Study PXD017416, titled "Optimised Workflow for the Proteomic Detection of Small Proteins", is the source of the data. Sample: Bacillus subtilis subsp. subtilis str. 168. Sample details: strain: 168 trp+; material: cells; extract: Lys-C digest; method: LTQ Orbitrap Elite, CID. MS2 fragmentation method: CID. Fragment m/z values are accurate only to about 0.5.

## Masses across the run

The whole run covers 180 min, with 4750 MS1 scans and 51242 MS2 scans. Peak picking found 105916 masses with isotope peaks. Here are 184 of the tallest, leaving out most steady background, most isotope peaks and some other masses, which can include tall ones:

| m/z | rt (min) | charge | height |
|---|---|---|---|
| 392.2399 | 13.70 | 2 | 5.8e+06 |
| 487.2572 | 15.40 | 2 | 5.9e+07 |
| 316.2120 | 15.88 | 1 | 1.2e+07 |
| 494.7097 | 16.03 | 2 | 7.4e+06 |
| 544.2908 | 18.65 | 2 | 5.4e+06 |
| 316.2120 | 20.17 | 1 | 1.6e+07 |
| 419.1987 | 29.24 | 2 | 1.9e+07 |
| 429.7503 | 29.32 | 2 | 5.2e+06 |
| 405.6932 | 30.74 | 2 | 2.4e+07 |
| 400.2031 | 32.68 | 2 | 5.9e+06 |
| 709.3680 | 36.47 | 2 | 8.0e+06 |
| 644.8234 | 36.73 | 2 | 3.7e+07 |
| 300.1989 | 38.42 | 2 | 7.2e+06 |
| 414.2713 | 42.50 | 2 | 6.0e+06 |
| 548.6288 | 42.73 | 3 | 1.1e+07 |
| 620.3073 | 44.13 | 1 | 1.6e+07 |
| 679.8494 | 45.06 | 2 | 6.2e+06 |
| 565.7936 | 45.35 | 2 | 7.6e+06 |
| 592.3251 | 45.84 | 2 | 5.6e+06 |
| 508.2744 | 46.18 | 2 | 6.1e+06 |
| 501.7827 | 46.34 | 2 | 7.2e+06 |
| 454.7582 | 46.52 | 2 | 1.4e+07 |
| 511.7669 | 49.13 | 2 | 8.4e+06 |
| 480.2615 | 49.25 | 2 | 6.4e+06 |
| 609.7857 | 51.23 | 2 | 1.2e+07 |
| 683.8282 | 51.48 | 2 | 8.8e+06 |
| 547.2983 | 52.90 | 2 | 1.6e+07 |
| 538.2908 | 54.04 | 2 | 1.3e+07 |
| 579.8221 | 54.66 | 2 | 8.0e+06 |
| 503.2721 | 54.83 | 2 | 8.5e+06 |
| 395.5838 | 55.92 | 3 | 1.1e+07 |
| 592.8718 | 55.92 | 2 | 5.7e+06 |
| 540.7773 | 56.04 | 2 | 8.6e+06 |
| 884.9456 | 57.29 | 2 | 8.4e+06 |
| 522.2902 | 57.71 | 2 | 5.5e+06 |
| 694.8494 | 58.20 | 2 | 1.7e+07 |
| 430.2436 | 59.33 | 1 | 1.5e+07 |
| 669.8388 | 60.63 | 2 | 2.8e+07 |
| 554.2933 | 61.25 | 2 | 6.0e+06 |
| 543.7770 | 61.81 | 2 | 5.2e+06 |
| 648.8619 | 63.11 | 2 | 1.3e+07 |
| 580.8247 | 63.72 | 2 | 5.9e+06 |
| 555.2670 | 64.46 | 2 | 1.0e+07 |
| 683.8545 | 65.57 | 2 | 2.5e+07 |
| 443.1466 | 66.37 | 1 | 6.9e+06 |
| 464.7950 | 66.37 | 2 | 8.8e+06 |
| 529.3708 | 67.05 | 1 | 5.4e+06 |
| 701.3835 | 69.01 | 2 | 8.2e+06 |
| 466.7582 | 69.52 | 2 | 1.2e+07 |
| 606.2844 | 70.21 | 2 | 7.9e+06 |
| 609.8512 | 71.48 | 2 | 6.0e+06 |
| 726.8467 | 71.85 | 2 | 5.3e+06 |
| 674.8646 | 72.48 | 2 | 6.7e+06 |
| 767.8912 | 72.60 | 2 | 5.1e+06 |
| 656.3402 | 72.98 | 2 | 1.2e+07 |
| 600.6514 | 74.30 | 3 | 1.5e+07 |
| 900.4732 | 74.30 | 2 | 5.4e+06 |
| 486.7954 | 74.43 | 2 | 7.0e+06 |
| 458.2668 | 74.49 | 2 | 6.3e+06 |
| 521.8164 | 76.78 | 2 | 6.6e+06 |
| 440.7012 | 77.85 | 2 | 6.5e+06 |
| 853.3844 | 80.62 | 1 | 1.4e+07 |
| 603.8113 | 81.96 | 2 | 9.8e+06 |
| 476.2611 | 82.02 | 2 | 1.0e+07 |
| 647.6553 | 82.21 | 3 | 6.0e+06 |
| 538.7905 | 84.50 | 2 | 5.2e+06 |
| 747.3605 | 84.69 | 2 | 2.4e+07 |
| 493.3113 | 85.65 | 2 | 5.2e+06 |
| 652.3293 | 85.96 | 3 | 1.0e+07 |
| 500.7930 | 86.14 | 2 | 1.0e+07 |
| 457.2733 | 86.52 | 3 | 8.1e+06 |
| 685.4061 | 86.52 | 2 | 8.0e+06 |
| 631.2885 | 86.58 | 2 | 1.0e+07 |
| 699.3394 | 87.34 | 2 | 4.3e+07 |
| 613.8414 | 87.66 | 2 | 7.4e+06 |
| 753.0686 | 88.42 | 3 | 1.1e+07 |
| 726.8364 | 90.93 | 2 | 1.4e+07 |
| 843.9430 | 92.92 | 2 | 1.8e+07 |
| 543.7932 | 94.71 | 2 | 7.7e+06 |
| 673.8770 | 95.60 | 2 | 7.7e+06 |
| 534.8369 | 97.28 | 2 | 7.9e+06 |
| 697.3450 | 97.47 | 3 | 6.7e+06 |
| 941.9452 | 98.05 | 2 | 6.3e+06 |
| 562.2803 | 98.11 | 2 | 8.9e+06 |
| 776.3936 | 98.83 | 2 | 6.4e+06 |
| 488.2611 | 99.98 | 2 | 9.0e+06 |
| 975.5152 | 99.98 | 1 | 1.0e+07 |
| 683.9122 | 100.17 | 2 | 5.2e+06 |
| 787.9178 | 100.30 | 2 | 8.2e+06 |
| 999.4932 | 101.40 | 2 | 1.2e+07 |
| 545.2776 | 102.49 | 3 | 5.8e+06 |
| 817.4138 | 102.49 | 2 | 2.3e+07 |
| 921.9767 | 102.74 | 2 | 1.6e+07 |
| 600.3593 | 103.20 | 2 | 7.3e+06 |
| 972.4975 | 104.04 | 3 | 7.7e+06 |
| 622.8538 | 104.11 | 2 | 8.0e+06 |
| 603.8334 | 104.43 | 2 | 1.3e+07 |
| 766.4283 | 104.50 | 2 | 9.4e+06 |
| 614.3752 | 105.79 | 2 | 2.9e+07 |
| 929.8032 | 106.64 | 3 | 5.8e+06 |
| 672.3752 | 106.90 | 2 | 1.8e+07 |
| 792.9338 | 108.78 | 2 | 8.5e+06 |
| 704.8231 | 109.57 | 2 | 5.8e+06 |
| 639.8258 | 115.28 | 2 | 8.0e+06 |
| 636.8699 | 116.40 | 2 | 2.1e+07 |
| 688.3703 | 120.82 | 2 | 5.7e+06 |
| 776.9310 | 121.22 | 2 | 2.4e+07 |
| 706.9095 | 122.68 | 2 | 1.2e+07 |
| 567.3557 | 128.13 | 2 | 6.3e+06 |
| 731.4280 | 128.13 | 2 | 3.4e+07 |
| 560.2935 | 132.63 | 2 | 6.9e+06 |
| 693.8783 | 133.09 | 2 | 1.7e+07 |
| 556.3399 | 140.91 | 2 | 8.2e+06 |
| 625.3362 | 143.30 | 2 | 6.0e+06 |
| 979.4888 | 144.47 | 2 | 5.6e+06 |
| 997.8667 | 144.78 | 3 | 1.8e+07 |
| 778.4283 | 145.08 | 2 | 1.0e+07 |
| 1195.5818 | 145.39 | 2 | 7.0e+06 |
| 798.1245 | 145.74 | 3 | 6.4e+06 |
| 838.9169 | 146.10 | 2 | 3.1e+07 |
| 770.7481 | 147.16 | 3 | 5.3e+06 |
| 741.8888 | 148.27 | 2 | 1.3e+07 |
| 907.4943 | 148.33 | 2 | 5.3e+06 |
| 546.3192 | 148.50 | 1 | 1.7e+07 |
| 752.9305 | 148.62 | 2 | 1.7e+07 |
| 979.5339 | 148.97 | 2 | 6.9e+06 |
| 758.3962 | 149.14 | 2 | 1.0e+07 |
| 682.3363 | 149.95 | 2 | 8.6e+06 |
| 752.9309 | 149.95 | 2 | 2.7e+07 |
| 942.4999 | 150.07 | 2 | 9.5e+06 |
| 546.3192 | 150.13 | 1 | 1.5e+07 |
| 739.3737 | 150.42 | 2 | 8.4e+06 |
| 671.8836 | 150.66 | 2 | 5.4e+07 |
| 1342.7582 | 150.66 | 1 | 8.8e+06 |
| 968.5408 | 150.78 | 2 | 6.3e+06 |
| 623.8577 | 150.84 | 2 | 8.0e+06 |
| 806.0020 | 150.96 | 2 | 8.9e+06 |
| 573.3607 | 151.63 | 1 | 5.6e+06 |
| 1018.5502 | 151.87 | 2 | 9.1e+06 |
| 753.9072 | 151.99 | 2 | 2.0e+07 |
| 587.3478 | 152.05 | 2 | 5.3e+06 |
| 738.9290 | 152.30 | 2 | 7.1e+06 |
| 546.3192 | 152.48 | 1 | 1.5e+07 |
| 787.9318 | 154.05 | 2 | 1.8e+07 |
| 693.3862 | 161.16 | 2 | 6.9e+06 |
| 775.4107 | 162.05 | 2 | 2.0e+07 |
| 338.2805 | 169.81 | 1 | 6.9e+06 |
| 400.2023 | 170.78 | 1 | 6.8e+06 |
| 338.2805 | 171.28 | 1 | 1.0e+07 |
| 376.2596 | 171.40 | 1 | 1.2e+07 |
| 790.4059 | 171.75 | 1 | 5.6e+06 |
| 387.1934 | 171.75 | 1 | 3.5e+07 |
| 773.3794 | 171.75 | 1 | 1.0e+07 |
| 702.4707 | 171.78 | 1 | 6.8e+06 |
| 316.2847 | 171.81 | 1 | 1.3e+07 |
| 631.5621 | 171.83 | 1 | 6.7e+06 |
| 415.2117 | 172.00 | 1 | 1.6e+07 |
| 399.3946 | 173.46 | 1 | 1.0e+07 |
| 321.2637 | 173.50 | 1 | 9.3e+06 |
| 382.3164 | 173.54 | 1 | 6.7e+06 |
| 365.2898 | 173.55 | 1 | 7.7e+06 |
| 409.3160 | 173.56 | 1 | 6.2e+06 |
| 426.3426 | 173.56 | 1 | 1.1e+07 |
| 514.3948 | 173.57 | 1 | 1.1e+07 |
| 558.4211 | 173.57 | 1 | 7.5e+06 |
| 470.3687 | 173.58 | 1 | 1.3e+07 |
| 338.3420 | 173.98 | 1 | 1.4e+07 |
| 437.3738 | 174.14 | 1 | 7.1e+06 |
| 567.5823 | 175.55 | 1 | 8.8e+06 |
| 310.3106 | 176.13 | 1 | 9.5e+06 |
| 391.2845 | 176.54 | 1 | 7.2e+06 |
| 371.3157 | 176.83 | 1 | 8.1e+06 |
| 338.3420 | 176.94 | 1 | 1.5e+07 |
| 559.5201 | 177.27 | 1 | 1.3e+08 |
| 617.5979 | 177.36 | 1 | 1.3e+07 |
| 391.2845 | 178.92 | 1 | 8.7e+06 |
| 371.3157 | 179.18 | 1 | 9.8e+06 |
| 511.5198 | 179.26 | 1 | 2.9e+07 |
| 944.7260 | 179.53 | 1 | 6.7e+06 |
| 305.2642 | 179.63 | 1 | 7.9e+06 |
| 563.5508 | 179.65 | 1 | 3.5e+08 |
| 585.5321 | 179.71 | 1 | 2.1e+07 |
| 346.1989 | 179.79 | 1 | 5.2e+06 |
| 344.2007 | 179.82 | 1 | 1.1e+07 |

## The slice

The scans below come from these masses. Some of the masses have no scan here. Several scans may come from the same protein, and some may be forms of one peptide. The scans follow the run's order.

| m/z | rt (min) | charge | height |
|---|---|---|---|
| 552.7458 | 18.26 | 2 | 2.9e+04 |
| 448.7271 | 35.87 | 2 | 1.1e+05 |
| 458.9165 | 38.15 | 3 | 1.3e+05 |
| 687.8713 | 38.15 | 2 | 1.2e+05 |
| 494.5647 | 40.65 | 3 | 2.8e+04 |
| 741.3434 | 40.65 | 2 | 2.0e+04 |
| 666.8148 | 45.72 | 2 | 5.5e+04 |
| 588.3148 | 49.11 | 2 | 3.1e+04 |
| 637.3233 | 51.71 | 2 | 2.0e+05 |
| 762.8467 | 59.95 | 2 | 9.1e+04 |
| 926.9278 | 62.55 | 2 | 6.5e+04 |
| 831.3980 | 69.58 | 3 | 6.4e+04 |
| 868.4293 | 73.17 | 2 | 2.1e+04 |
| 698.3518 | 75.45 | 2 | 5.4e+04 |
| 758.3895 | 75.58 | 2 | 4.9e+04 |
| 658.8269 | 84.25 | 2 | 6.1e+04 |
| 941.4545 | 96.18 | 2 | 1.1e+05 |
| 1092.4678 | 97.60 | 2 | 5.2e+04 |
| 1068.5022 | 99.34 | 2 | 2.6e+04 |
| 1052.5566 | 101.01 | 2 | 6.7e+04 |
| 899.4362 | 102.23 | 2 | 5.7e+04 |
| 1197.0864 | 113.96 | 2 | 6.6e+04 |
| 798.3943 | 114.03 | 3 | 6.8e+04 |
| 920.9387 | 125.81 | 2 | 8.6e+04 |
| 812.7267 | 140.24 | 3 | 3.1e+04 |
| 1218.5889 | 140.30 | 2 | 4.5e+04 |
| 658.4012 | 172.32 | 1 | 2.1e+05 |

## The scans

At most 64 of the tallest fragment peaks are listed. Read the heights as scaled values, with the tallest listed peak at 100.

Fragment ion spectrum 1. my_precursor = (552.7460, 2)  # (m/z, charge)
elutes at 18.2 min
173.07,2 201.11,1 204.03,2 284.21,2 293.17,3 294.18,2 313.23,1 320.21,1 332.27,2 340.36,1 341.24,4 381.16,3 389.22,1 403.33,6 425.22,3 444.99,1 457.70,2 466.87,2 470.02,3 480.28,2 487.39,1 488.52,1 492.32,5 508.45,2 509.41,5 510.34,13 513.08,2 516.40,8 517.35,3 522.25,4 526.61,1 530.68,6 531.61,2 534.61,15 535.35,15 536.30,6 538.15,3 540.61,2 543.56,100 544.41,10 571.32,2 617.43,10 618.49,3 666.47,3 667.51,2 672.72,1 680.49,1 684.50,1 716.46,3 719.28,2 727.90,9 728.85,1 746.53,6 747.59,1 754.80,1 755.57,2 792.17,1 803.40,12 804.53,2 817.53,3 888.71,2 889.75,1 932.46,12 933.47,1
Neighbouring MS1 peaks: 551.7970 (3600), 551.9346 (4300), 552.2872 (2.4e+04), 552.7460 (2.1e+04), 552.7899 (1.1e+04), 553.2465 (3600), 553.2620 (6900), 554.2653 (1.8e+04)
Proposed peptide: ATESYQYDK
How sure: high, 95%
Alternatives: none
Source protein: tRNA nuclease WapA (wapA, Q07833)
Assigned peaks:
543.56 → p-H2O++
535.35 → y4-H2O
932.46 → y7
803.40 → y6
425.22 → y3
716.46 → y5
284.21 → b3-H2O
804.53 → y6 isotope
933.47 → y7 isotope

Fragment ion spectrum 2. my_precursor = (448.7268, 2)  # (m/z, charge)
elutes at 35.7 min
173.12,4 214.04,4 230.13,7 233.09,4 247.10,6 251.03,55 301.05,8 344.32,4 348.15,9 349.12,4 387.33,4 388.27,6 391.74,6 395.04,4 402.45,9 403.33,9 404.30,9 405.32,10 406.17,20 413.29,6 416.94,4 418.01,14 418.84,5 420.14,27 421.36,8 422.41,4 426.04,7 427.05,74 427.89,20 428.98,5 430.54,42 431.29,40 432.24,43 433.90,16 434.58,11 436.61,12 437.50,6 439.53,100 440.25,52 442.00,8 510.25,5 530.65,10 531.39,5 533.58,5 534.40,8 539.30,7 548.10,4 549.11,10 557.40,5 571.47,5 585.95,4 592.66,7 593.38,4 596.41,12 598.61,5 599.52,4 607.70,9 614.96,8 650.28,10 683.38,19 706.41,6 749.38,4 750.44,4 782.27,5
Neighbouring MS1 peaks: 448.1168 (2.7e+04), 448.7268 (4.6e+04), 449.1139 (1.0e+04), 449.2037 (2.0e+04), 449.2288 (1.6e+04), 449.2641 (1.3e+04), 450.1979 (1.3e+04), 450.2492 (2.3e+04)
Proposed peptide: [Carbamyl]-AVSGATGYK
How sure: moderate, 65%
Alternatives: none
Source protein: tRNA nuclease WapA (wapA, Q07833), if the peptide is right
Assigned peaks:
439.53 → p-H2O++
683.38 → y7
596.41 → y6
539.30 → y5

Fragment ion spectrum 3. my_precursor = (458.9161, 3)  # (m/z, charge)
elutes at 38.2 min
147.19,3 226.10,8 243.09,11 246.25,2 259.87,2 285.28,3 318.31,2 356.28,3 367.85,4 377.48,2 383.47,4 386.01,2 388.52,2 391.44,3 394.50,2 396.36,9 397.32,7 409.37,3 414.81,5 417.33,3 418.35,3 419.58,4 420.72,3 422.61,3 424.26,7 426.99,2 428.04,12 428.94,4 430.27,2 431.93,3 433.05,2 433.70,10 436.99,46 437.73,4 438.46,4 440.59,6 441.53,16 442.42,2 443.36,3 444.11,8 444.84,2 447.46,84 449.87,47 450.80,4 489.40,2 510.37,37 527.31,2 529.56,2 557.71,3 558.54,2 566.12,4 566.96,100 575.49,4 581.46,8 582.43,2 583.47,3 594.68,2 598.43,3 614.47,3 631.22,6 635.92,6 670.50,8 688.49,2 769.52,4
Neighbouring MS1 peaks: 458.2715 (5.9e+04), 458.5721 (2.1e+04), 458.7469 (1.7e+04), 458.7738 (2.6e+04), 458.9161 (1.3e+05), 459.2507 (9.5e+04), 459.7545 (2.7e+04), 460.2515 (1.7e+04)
Proposed peptide: NQLTAITDASGRK
How sure: very high, 98%
Alternatives: none
Source protein: tRNA nuclease WapA (wapA, Q07833)
Assigned peaks:
566.96 → y11++
447.46 → y4
510.37 → y10++
243.09 → b2
356.28 → b3
147.19 → y1

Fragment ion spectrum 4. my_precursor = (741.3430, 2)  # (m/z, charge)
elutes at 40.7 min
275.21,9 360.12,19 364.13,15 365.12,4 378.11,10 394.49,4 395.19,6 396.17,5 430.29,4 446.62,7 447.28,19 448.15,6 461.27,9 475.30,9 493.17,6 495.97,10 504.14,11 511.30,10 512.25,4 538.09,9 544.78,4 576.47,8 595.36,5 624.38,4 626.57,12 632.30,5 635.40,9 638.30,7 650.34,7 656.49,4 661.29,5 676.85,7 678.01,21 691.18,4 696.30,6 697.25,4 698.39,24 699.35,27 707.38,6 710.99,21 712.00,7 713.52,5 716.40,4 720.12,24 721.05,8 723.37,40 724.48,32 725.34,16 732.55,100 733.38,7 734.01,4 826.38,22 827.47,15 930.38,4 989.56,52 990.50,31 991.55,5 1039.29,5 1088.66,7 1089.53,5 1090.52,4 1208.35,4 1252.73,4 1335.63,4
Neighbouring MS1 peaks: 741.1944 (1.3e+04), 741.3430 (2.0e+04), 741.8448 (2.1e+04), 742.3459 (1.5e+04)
Proposed peptide: ETYVYSYDADKK
How sure: very high, 99%
Alternatives: none
Source protein: tRNA nuclease WapA (wapA, Q07833)
Assigned peaks:
732.55 → p-H2O++
989.56 → y8
990.50 → y8 isotope
826.38 → y7
827.47 → y7 isotope
626.57 → y10++
461.27 → y4
275.21 → y2
475.30 → b4-H2O
576.47 → y5
1088.66 → y9
676.85 → y11++
638.30 → b5-H2O
493.17 → b4
1089.53 → y9 isotope
544.78 → y9++
656.49 → b5

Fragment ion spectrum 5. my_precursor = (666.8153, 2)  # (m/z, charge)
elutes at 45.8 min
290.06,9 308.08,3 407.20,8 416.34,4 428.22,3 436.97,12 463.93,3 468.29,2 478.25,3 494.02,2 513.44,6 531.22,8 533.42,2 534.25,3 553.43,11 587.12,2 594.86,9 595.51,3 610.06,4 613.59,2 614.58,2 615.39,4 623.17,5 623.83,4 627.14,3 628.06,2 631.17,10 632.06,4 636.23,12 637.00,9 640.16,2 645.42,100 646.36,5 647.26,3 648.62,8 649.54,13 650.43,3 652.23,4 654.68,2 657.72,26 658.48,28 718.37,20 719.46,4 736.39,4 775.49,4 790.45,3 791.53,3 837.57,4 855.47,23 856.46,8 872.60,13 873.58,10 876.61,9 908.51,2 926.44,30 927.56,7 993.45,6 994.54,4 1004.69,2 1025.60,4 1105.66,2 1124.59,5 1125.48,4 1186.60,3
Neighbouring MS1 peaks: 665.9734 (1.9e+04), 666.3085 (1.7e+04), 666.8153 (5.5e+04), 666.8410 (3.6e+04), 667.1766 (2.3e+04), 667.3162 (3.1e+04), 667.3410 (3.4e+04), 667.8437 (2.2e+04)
Proposed peptide: [Carbamyl]-TYVAHSYYGTK
How sure: high, 90%
Alternatives: none
Source protein: tRNA nuclease WapA (wapA, Q07833)
Assigned peaks:
926.44 → y8
657.72 → p-H2O++
855.47 → y7
718.37 → y6
631.17 → y5
290.06 → b2-H2O
594.86 → y10++
407.20 → b3
856.46 → y7 isotope
927.56 → y8 isotope
1025.60 → y9
719.46 → y6 isotope
615.39 → b5
632.06 → y5 isotope
308.08 → b2
1186.60 → b10
428.22 → y7++
478.25 → b4
468.29 → y4
908.51 → y8-H2O

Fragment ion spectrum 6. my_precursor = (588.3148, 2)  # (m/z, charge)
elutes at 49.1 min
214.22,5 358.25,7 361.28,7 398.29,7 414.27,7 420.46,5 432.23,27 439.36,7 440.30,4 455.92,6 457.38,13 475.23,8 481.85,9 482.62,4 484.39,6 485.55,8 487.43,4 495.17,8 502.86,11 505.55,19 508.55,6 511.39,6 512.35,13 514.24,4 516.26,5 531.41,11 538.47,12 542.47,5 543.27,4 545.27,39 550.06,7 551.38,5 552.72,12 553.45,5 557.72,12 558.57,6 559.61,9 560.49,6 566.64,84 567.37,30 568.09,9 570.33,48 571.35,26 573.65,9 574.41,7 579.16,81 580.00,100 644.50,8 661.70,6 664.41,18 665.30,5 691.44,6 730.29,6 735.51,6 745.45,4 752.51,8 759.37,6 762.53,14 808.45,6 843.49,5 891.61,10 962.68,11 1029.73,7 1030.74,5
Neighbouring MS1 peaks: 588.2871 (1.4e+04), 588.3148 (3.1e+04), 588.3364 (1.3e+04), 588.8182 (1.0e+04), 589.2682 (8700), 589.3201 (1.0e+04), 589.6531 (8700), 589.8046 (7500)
Proposed peptide: no confident match

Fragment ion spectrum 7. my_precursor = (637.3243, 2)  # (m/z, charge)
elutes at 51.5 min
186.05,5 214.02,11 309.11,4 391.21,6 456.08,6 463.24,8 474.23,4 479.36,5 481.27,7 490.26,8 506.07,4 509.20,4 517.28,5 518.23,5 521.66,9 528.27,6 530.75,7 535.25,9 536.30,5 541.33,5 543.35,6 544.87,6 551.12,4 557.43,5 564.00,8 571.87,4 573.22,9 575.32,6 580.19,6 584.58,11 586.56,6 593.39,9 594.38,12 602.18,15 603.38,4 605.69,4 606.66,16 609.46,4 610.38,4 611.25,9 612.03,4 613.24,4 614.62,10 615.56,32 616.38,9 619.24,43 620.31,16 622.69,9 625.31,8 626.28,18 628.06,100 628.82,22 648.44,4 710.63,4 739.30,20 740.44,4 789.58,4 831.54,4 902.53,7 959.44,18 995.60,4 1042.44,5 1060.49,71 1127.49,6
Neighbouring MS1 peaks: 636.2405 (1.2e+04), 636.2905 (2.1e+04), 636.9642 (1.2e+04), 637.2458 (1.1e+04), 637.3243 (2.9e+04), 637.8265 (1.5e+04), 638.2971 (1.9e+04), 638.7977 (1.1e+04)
Proposed peptide: NVTGYLYTNTK
How sure: very high, 99%
Alternatives: none
Source protein: tRNA nuclease WapA (wapA, Q07833)
Assigned peaks:
628.06 → p-H2O++
1060.49 → y9
739.30 → y6
959.44 → y8
626.28 → y5
214.02 → b2
535.25 → b5
463.24 → y4
902.53 → y7
530.75 → y9++
1127.49 → b10
1042.44 → y9-H2O
518.23 → b5-NH3
186.05 → a2
517.28 → b5-H2O
740.44 → y6 isotope
648.44 → b6

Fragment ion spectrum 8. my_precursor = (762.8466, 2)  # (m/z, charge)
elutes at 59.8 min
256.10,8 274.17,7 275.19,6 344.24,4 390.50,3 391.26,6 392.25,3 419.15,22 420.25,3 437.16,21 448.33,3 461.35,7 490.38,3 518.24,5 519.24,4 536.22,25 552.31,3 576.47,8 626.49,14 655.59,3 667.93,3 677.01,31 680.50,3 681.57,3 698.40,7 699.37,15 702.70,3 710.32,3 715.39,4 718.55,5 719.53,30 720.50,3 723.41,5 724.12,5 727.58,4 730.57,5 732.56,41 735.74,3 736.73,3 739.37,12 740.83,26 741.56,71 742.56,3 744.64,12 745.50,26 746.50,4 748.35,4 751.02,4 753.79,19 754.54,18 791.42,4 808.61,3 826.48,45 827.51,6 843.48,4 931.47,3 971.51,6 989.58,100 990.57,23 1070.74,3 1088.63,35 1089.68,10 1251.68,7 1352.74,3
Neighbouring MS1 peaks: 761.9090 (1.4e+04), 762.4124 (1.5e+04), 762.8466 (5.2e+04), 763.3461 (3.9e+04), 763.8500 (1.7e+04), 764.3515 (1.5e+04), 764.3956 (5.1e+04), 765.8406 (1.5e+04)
Relative to scan 4, the neutral mass is about 43.01 Da heavier. The peaks in common include scan 4's y4, y5, y7, y8, y9, y10++ and y11++. Shifted by that mass: that scan's b4 to 536.22, b5 to 699.37.
Proposed peptide: [Carbamyl]-ETYVYSYDADKK
How sure: high, 85%
Alternatives: none
Source protein: tRNA nuclease WapA (wapA, Q07833)
Assigned peaks:
989.58 → y8
826.48 → y7
1088.63 → y9
677.01 → y11++
536.22 → b4
990.57 → y8 isotope
419.15 → b3-H2O
437.16 → b3
753.79 → p-H2O++
699.37 → b5
626.49 → y10++
739.37 → y6
1089.68 → y9 isotope
576.47 → y5
256.10 → b2-H2O
1251.68 → y10
274.17 → b2
461.35 → y4
971.51 → y8-H2O
827.51 → y7 isotope
518.24 → b4-H2O
931.47 → b7-H2O
1352.74 → y11

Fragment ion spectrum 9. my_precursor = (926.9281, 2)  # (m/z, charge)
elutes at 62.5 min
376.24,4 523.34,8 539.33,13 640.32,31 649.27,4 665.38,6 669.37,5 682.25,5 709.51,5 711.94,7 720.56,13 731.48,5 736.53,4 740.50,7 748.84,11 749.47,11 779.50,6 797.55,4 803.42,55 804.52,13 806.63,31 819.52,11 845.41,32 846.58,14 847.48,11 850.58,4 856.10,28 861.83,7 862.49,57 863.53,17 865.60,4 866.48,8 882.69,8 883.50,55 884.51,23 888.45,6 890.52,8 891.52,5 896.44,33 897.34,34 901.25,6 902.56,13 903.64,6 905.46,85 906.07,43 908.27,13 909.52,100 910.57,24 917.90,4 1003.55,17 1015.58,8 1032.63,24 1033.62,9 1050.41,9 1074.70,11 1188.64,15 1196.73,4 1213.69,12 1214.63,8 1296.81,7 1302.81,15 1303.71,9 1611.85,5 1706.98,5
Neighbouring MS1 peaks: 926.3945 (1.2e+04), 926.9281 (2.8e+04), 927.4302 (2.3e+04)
Proposed peptide: [Carbamyl]-VVDGHNNATVYTYNDK
How sure: high, 85%
Alternatives: none
Source protein: tRNA nuclease WapA (wapA, Q07833)
Assigned peaks:
803.42 → y6
640.32 → y5
806.63 → y14++
856.10 → y15++
1032.63 → b10-H2O
1003.55 → y8
1302.81 → y11
1188.64 → y10
539.33 → y4
902.56 → y7
720.56 → y12++
804.52 → y6 isotope
1213.69 → b11
1074.70 → y9
748.84 → y13++
1033.62 → b10-H2O isotope
1303.71 → y11 isotope
1214.63 → b11 isotope
523.34 → a5
1296.81 → b12-H2O
903.64 → y7 isotope
779.50 → b7
665.38 → b6
1611.85 → y14
1706.98 → b15
376.24 → y3
797.55 → y14-H2O++
1196.73 → b11-NH3
917.90 → p-H2O++
850.58 → b8

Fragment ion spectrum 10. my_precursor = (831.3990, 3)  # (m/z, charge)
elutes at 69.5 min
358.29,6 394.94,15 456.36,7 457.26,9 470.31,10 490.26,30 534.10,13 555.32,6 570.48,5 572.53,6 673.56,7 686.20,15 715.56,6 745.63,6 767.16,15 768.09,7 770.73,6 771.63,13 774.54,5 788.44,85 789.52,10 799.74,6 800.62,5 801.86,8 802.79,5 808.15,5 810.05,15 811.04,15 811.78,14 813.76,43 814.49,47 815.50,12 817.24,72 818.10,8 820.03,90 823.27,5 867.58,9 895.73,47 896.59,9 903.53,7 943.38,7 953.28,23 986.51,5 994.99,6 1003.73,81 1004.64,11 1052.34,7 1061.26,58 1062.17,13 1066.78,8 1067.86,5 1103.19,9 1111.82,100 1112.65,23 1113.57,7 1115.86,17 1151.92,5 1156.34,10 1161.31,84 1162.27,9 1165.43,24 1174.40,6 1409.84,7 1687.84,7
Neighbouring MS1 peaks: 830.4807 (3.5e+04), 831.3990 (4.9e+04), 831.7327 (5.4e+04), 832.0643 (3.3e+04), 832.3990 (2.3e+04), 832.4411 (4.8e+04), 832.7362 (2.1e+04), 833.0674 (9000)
Proposed peptide: [Carbamyl]-KVTDTDGTVTSYDYDSEGRLVK
How sure: low, 55%
Alternatives: K[Carbamyl]VTDTDGTVTSYDYDSEGRLVK (very low, 30%)
Positional isomers that this scan does not fully resolve.
Source protein: tRNA nuclease WapA (wapA, Q07833)
Assigned peaks (first sequence):
1111.82 → y20++
788.44 → y7
1161.31 → y21++
1003.73 → y18++
1061.26 → y19++
895.73 → y16++
953.28 → y17++
767.16 → y13++
686.20 → b6-NH3
394.94 → y7++
534.10 → y9++
470.31 → b4-NH3
789.52 → y7 isotope
1066.78 → y9
943.38 → b9-NH3
903.53 → y8
572.53 → y5
555.32 → y5-NH3
1067.86 → y9 isotope
774.54 → y21+++

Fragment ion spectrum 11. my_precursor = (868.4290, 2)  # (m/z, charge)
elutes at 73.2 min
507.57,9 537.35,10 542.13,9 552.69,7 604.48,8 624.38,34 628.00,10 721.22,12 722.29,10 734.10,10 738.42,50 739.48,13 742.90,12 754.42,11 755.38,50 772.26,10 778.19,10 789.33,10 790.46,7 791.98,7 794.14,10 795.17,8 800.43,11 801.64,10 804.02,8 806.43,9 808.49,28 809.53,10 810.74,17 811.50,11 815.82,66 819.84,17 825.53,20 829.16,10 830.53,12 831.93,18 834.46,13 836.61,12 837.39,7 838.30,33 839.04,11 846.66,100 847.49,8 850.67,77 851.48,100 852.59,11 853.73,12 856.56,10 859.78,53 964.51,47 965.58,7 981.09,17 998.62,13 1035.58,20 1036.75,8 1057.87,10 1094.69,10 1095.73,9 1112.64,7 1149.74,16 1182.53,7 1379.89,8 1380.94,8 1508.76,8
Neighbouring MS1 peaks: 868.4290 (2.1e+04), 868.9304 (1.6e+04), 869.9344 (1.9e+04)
Proposed peptide: QVETENAILNSDFQK
How sure: very high, 99%
Alternatives: none
Source protein: tRNA nuclease WapA (wapA, Q07833)
Assigned peaks:
851.48 → y7
859.78 → p-H2O++
738.42 → y6
964.51 → y8
624.38 → y5
1035.58 → y9
1149.74 → y10
998.62 → b9
739.48 → y6 isotope
834.46 → y7-NH3
852.59 → y7 isotope
754.42 → b7-H2O
1094.69 → b10-H2O
537.35 → y4
1380.94 → y12 isotope
1508.76 → y13
1379.89 → y12
1036.75 → y9 isotope
1112.64 → b10
1182.53 → b11-NH3
965.58 → y8 isotope

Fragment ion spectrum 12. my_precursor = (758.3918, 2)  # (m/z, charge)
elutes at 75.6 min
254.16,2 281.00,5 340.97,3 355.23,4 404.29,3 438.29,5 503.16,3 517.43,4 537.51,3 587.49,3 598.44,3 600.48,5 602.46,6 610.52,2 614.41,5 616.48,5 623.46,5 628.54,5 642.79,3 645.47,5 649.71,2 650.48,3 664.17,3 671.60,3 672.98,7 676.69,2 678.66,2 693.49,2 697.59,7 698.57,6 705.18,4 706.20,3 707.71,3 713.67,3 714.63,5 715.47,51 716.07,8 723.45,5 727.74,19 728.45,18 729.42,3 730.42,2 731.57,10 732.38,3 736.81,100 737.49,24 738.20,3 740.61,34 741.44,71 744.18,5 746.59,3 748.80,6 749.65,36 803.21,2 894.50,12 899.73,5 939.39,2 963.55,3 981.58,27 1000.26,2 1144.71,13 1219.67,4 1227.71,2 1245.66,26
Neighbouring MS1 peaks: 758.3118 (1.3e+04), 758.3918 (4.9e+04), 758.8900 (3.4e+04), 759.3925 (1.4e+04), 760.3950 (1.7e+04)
Proposed peptide: [Carbamyl]-KVTYSYENDLLK
How sure: moderate, 70%
Alternatives: K[Carbamyl]VTYSYENDLLK (very low, 15%)
Positional isomers that this scan does not fully resolve.
Source protein: tRNA nuclease WapA (wapA, Q07833)
Assigned peaks (first sequence):
749.65 → p-H2O++
981.58 → y8
1245.66 → y10
1144.71 → y9
894.50 → y7
731.57 → y6
672.98 → y11++
602.46 → y5
623.46 → y10++
517.43 → b4-H2O
732.38 → y6 isotope
963.55 → y8-H2O
254.16 → b2-NH3
1227.71 → y10-H2O

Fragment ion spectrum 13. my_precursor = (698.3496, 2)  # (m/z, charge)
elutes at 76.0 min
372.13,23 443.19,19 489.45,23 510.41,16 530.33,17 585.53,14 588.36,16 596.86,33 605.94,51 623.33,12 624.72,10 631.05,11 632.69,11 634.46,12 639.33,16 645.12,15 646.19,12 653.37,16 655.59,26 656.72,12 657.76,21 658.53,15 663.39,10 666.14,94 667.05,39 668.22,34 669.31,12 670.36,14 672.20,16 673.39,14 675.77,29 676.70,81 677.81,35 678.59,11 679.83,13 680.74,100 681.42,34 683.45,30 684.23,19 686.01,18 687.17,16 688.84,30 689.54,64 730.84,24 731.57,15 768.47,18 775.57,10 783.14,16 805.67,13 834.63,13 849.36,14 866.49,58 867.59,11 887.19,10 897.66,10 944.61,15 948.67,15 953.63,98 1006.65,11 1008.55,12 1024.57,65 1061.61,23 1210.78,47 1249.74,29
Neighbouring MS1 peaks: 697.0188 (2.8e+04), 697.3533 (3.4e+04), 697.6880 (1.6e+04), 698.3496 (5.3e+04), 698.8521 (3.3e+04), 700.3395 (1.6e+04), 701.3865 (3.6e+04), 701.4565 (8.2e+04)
Proposed peptide: GQWASYDVTAAVK
How sure: very high, 99%
Alternatives: none
Source protein: tRNA nuclease WapA (wapA, Q07833)
Assigned peaks:
953.63 → y9
1024.57 → y10
689.54 → p-H2O++
866.49 → y8
605.94 → y11++
1210.78 → y11
1249.74 → b12
1061.61 → b10-H2O
489.45 → y5
443.19 → b4
530.33 → b5
588.36 → y6
1008.55 → b9
1006.65 → y10-H2O
867.59 → y8 isotope

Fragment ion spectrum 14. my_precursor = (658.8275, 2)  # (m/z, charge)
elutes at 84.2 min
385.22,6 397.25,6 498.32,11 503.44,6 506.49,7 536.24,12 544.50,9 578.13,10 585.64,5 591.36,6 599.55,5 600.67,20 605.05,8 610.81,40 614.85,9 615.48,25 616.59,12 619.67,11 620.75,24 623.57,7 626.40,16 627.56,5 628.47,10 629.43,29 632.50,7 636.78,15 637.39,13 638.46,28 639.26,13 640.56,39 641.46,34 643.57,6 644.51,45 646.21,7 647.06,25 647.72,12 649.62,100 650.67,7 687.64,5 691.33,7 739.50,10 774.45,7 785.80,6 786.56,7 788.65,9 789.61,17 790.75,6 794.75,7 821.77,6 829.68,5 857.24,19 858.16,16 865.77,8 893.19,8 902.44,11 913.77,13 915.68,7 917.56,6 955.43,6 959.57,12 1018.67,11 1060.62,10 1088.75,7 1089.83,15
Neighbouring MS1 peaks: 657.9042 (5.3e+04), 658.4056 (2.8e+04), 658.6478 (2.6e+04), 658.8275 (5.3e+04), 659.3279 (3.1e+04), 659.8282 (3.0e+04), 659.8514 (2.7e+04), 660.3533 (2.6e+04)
Against scan 7, the neutral mass is about 43.01 Da heavier. Recurring here: that scan's y5, y6, y7, y8 and y9. Shifted by that mass: scan 7's b5 to 578.13, b6 to 691.33.
Proposed peptide: [Carbamyl]-NVTGYLYTNTK
How sure: moderate, 70%
Alternatives: none
Source protein: tRNA nuclease WapA (wapA, Q07833), if the peptide is right
Assigned peaks:
649.62 → p-H2O++
626.40 → y5
959.57 → y8
902.44 → y7
578.13 → b5
1060.62 → y9
739.50 → y6
691.33 → b6
955.43 → b8
397.25 → b4-H2O
627.56 → y5 isotope

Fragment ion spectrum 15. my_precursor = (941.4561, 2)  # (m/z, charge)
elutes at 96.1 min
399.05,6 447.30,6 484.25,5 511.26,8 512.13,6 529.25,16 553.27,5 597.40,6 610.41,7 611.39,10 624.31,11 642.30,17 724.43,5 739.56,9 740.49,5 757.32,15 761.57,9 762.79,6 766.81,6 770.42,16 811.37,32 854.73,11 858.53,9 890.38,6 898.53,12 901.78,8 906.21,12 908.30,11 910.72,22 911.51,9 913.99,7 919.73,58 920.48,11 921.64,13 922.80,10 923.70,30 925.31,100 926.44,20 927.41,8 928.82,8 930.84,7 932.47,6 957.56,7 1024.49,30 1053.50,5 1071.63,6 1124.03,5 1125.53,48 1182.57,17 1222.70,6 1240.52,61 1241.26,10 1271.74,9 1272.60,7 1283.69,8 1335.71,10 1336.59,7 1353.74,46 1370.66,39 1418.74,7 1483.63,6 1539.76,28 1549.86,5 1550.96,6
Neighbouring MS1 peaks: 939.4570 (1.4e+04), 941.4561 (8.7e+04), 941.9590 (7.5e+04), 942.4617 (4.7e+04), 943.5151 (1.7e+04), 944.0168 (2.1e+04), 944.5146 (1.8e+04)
Proposed peptide: ATGLWLDTVNSNYDNAK
How sure: very high, 99%
Alternatives: none
Source protein: tRNA nuclease WapA (wapA, Q07833)
Assigned peaks:
925.31 → y8
1240.52 → y11
1125.53 → y10
1353.74 → y12
811.37 → y7
1024.49 → y9
1539.76 → y13
926.44 → y8 isotope
642.30 → b6
529.25 → b5
770.42 → y13++
757.32 → b7
906.21 → y16++
908.30 → y8-NH3
624.31 → b6-H2O
1335.71 → y12-H2O
858.53 → b8
761.57 → y13-H2O++
511.26 → b5-H2O
610.41 → y5
1272.60 → b12
957.56 → b9
1418.74 → b13-NH3
447.30 → y4
932.47 → p-H2O++
1071.63 → b10
724.43 → y6
1053.50 → b10-H2O

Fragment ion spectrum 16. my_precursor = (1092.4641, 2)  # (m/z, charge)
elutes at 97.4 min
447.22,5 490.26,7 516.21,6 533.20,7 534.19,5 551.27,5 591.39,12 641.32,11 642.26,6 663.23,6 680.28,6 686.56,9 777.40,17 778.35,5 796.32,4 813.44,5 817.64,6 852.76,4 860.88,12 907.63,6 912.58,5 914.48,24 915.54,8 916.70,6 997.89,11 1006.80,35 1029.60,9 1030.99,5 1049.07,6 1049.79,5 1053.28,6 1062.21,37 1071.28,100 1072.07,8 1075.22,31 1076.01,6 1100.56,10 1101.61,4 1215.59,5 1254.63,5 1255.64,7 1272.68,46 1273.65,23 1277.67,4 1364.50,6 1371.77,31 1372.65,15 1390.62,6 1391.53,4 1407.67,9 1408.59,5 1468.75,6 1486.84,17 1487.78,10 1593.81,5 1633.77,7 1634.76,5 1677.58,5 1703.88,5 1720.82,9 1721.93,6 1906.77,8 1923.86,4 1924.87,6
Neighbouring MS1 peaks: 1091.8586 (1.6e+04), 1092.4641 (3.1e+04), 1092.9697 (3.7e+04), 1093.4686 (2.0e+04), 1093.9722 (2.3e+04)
Proposed peptide: [Carbamyl]-EYQSFDVGDADHWTTQNK
How sure: high, 85%
Alternatives: none
Source protein: tRNA nuclease WapA (wapA, Q07833)
Assigned peaks:
1272.68 → y11
1006.80 → y17++
1371.77 → y12
914.48 → y7
1273.65 → y11 isotope
1486.84 → y13
777.40 → y6
1372.65 → y12 isotope
591.39 → y5
860.88 → y15++
1487.78 → y13 isotope
1100.56 → y9
1720.82 → y15
1029.60 → y8
686.56 → y12++
1407.67 → b12
1906.77 → b16-NH3
915.54 → y7 isotope
533.20 → b4-H2O
1255.64 → y11-NH3
1633.77 → y14
490.26 → y4
1468.75 → y13-H2O
680.28 → b5-H2O
1390.62 → b12-NH3
817.64 → y14++
1924.87 → b16 isotope
1721.93 → y15 isotope
778.35 → y6 isotope
1254.63 → y11-H2O
1634.76 → y14 isotope
1215.59 → y10
447.22 → b3-NH3
813.44 → b6
1408.59 → b12 isotope
1593.81 → b13
551.27 → b4
912.58 → b7
1703.88 → y15-NH3
1923.86 → b16
796.32 → b6-NH3
1101.61 → y9 isotope
1391.53 → b12-NH3 isotope

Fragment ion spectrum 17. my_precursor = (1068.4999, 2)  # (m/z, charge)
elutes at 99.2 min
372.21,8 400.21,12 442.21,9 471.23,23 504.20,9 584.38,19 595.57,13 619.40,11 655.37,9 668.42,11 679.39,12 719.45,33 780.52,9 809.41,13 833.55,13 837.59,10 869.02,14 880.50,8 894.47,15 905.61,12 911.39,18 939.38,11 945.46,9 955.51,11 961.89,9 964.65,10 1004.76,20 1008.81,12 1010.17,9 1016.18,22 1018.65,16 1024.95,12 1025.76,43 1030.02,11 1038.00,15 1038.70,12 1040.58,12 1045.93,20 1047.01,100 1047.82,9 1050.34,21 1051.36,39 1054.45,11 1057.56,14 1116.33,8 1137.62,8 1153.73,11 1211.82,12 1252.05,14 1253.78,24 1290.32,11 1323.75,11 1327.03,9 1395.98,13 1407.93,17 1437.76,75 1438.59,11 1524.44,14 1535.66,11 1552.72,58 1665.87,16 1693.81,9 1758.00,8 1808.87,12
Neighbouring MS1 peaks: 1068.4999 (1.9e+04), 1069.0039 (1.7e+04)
Proposed peptide: [Carbamyl]-GGELALDPSPVYNNANGNYK
How sure: moderate, 80%
Alternatives: none
Source protein: tRNA nuclease WapA (wapA, Q07833), if the peptide is right
Assigned peaks:
1437.76 → y13
1552.72 → y14
719.45 → y13++
1253.78 → y11
471.23 → b5
584.38 → b6
1665.87 → y15
1018.65 → y19++
894.47 → y8
1057.56 → y9
869.02 → y16++
833.55 → y15++
1808.87 → b18-H2O
400.21 → b4
1040.58 → y9-NH3
1438.59 → y13 isotope
780.52 → y7
372.21 → a4

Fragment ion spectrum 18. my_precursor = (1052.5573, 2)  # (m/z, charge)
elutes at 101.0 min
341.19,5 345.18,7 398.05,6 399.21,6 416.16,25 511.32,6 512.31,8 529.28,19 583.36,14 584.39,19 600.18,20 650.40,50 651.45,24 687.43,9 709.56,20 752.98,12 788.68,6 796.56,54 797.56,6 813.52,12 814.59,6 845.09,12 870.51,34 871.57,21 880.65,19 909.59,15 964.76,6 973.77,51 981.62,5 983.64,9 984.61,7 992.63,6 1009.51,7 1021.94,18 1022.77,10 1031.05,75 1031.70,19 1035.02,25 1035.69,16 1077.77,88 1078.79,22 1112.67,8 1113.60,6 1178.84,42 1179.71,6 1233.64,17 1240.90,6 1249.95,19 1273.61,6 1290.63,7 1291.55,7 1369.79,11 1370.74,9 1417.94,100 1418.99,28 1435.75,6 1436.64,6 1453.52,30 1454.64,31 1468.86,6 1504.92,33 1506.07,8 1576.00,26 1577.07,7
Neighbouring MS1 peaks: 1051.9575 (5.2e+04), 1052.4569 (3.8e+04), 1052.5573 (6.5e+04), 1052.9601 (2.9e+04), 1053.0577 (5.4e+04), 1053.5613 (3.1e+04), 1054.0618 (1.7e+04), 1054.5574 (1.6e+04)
Proposed peptide: [Carbamyl]-DGEAIASPAATPALPDIARPK
How sure: moderate, 80%
Alternatives: none
Source protein: tRNA nuclease WapA (wapA, Q07833), if the peptide is right
Assigned peaks:
1417.94 → y14
1077.77 → y10
796.56 → y7
973.77 → y20++
1178.84 → y11
1504.92 → y15
1418.99 → y14 isotope
1576.00 → y16
416.16 → b4
1078.79 → y10 isotope
709.56 → y14++
584.39 → y5
880.65 → y18++
1249.95 → y12
529.28 → b5
909.59 → y8
583.36 → b6-NH3
845.09 → y17++
752.98 → y15++
687.43 → b7
512.31 → b5-NH3
1506.07 → y15 isotope
345.18 → b3
1009.51 → b11-H2O
1290.63 → b14-H2O
1291.55 → b14-H2O isotope
1577.07 → y16 isotope
964.76 → y20-H2O++
797.56 → y7 isotope
1179.71 → y11 isotope
399.21 → b4-NH3
511.32 → b5-H2O
788.68 → y16++

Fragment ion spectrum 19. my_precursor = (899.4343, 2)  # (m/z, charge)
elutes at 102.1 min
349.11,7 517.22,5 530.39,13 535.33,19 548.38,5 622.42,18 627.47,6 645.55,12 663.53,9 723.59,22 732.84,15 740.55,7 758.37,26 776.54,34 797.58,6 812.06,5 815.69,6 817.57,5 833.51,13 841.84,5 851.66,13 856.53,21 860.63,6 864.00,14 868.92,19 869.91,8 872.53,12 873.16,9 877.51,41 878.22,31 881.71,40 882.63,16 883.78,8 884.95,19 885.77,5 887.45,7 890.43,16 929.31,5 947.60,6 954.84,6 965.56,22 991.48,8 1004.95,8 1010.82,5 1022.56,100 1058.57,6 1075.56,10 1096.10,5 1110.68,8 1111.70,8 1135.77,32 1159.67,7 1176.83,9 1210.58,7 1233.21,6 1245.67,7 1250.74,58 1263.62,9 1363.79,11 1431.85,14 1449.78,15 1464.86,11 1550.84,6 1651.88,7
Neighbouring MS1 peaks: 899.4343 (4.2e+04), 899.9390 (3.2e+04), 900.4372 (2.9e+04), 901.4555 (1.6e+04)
Proposed peptide: GFETLDLGNQTSWTTK
How sure: very high, 99%
Alternatives: none
Source protein: tRNA nuclease WapA (wapA, Q07833)
Assigned peaks:
1022.56 → y9
1250.74 → y11
776.54 → b7
1135.77 → y10
758.37 → b7-H2O
965.56 → y8
723.59 → y6
535.33 → y4
622.42 → y5
890.43 → p-H2O++
732.84 → y13++
1449.78 → b13
1431.85 → b13-H2O
833.51 → b8
851.66 → y7
530.39 → b5-H2O
1464.86 → y13
1363.79 → y12
1075.56 → b10
663.53 → b6
1263.62 → b12
1651.88 → b15
1245.67 → b12-H2O
1159.67 → b11-NH3
1058.57 → b10-NH3
797.58 → y14++
1550.84 → b14
548.38 → b5

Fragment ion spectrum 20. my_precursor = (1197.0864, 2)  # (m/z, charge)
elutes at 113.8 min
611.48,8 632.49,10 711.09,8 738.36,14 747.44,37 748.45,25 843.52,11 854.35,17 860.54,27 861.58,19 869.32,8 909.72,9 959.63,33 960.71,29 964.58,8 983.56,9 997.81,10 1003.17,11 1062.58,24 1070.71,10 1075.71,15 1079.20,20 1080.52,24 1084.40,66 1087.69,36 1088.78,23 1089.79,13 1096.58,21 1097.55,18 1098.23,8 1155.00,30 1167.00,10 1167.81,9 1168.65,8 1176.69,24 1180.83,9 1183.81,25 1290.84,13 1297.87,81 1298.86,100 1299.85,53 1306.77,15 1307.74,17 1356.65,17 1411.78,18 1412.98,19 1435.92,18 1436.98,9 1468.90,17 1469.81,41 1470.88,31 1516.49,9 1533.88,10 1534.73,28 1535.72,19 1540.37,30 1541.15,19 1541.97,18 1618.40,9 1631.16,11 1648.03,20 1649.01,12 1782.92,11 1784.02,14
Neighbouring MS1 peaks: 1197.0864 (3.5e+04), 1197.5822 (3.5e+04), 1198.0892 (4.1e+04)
Proposed peptide: VQYGYNEAGNPIQVIDDAEGLK
How sure: high, 90%
Alternatives: none
Source protein: tRNA nuclease WapA (wapA, Q07833)
Assigned peaks:
1297.87 → y12
747.44 → y7
1087.69 → y10
959.63 → y9
860.54 → y8
1176.69 → b11-NH3
1088.78 → y10 isotope
1096.58 → b10
861.58 → y8 isotope
1412.98 → y13 isotope
1097.55 → b10 isotope
1411.78 → y13
854.35 → b7
1468.90 → y14
1306.77 → b12
1784.02 → y17 isotope
843.52 → y8-NH3
1782.92 → y17
632.49 → y6
1070.71 → y10-NH3
1533.88 → b14
964.58 → b9-H2O or y18-H2O++
611.48 → b5

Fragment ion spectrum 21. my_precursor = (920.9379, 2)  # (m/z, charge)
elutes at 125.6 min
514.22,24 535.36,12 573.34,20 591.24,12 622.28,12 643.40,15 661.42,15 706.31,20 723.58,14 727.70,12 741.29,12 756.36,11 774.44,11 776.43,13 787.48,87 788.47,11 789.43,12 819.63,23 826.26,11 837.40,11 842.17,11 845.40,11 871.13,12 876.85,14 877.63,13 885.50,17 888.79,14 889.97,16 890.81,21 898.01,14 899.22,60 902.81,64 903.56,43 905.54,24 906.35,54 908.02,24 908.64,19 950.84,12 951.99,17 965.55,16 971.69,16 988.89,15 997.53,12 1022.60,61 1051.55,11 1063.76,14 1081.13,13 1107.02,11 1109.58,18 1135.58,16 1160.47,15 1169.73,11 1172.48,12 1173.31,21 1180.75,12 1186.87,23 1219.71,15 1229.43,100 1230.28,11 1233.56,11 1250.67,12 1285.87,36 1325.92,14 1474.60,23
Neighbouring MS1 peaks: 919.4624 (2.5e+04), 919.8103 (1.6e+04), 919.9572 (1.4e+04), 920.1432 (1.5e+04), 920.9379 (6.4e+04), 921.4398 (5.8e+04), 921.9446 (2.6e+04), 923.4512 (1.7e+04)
Relative to scan 19, this peptide measures about 43.01 Da heavier. Recurring here: scan 19's y4, y5, y6, y8, y9, y10 and y11. Moved by the same mass: scan 19's b5 to 591.24, b6 to 706.31, b7 to 819.63.
Proposed peptide: [Carbamyl]-GFETLDLGNQTSWTTK
How sure: high, 85%
Alternatives: none
Source protein: tRNA nuclease WapA (wapA, Q07833)
Assigned peaks:
1022.60 → y9
819.63 → b7
706.31 → b6
573.34 → b5-H2O
1135.58 → y10
965.55 → y8
1219.71 → b11
723.58 → y6
622.28 → y5
591.24 → b5
871.13 → y15++
1250.67 → y11
535.36 → y4

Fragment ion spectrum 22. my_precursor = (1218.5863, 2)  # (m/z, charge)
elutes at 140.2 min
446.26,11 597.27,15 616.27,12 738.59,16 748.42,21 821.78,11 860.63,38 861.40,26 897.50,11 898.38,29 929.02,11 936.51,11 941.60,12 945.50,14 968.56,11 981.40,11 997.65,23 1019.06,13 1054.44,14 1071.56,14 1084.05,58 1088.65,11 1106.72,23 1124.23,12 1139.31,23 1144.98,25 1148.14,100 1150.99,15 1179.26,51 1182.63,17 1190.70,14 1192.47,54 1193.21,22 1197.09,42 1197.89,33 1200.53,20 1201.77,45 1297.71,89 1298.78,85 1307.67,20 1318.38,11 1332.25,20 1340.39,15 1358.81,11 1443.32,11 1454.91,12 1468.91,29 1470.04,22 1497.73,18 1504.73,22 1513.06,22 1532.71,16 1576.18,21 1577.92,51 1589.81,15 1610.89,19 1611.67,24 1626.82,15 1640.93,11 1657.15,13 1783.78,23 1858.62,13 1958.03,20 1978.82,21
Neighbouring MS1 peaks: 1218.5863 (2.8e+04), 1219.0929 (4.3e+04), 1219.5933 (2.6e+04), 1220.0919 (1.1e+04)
Proposed peptide: [Carbamyl]-VQYGYNEAGNPIQVIDDAEGLK
How sure: low, 40%
Alternatives: none
Source protein: tRNA nuclease WapA (wapA, Q07833), if the peptide is right
Assigned peaks:
1297.71 → y12
1298.78 → y12 isotope
860.63 → y8
1468.91 → y14
997.65 → a9
1470.04 → y14 isotope
1200.53 → y11
1182.63 → y11-H2O
941.60 → y9-H2O
897.50 → b7
446.26 → y4
968.56 → b8

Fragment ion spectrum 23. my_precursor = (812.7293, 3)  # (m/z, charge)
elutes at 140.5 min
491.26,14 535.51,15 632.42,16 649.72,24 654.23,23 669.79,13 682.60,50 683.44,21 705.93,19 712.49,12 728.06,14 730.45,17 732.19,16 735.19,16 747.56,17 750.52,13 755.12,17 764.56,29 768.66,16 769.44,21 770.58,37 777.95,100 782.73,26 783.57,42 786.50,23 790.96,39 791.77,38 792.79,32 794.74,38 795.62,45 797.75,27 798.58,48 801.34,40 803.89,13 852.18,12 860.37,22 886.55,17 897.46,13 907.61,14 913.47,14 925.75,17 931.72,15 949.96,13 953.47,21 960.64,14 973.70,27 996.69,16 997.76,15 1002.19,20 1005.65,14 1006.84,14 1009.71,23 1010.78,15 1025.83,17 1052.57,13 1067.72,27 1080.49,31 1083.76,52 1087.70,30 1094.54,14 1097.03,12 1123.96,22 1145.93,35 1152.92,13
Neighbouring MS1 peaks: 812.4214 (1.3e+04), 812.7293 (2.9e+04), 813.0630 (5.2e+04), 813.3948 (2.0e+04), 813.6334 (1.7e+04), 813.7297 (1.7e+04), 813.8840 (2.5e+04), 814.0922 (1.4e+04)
Compared with scan 20, this peptide measures about 43.01 Da heavier. Recurring here: scan 20's y6, y8 and y10. Moved by the same mass: scan 20's b5 to 654.23, b7 to 897.46.
Proposed peptide: [Carbamyl]-VQYGYNEAGNPIQVIDDAEGLK
How sure: high, 85%
Alternatives: none
Source protein: tRNA nuclease WapA (wapA, Q07833)
Assigned peaks:
1083.76 → y20++
770.58 → y15++
1145.93 → b21++
1087.70 → y10
973.70 → y18++
654.23 → b5
860.37 → y8
1002.19 → y19++
632.42 → y6
735.19 → y14++
960.64 → b17++
491.26 → b4
897.46 → b7

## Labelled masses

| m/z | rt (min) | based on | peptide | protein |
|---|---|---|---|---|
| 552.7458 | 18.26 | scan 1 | ATESYQYDK | wapA |
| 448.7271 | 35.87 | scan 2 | [Carbamyl]-AVSGATGYK (uncertain) | wapA, if the peptide is right |
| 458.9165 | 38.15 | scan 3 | NQLTAITDASGRK | wapA |
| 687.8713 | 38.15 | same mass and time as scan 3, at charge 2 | NQLTAITDASGRK | wapA |
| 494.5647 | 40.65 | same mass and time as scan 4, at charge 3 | ETYVYSYDADKK | wapA |
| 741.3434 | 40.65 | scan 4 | ETYVYSYDADKK | wapA |
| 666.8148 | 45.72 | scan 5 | [Carbamyl]-TYVAHSYYGTK | wapA |
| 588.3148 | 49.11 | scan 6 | unknown | - |
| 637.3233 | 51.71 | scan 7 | NVTGYLYTNTK | wapA |
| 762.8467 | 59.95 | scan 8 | [Carbamyl]-ETYVYSYDADKK | wapA |
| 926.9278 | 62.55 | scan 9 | [Carbamyl]-VVDGHNNATVYTYNDK | wapA |
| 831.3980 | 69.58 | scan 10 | [Carbamyl]-KVTDTDGTVTSYDYDSEGRLVK (site uncertain) | wapA |
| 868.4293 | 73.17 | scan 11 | QVETENAILNSDFQK | wapA |
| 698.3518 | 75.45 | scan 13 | GQWASYDVTAAVK | wapA |
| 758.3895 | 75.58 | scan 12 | [Carbamyl]-KVTYSYENDLLK (site uncertain) | wapA |
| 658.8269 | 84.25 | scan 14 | [Carbamyl]-NVTGYLYTNTK (uncertain) | wapA, if the peptide is right |
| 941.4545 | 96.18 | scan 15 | ATGLWLDTVNSNYDNAK | wapA |
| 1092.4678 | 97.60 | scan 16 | [Carbamyl]-EYQSFDVGDADHWTTQNK | wapA |
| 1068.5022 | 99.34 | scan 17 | [Carbamyl]-GGELALDPSPVYNNANGNYK (uncertain) | wapA, if the peptide is right |
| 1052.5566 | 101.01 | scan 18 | [Carbamyl]-DGEAIASPAATPALPDIARPK (uncertain) | wapA, if the peptide is right |
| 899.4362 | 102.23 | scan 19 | GFETLDLGNQTSWTTK | wapA |
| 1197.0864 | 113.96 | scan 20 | VQYGYNEAGNPIQVIDDAEGLK | wapA |
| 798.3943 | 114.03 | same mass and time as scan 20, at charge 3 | VQYGYNEAGNPIQVIDDAEGLK | wapA |
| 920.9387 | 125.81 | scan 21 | [Carbamyl]-GFETLDLGNQTSWTTK | wapA |
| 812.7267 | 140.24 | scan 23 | [Carbamyl]-VQYGYNEAGNPIQVIDDAEGLK | wapA |
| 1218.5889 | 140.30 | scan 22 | [Carbamyl]-VQYGYNEAGNPIQVIDDAEGLK (only a guess) | wapA, if the peptide is right |
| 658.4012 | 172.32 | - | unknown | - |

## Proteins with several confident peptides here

- Scans 1, 3, 4, 5, 7, 8, 9, 10, 11, 12, 13, 15, 16, 19, 20, 21 and 23: 14 peptides of tRNA nuclease WapA (wapA, Q07833). These scans cover residues 125-139, 384-411, 431-443, 661-676, 755-765, 794-811, 1020-1048, 1069-1102, 1134-1145, 1157-1178 and 1204-1212 of its 2334 residues. Scans 2, 14, 17, 18 and 22 may belong here too.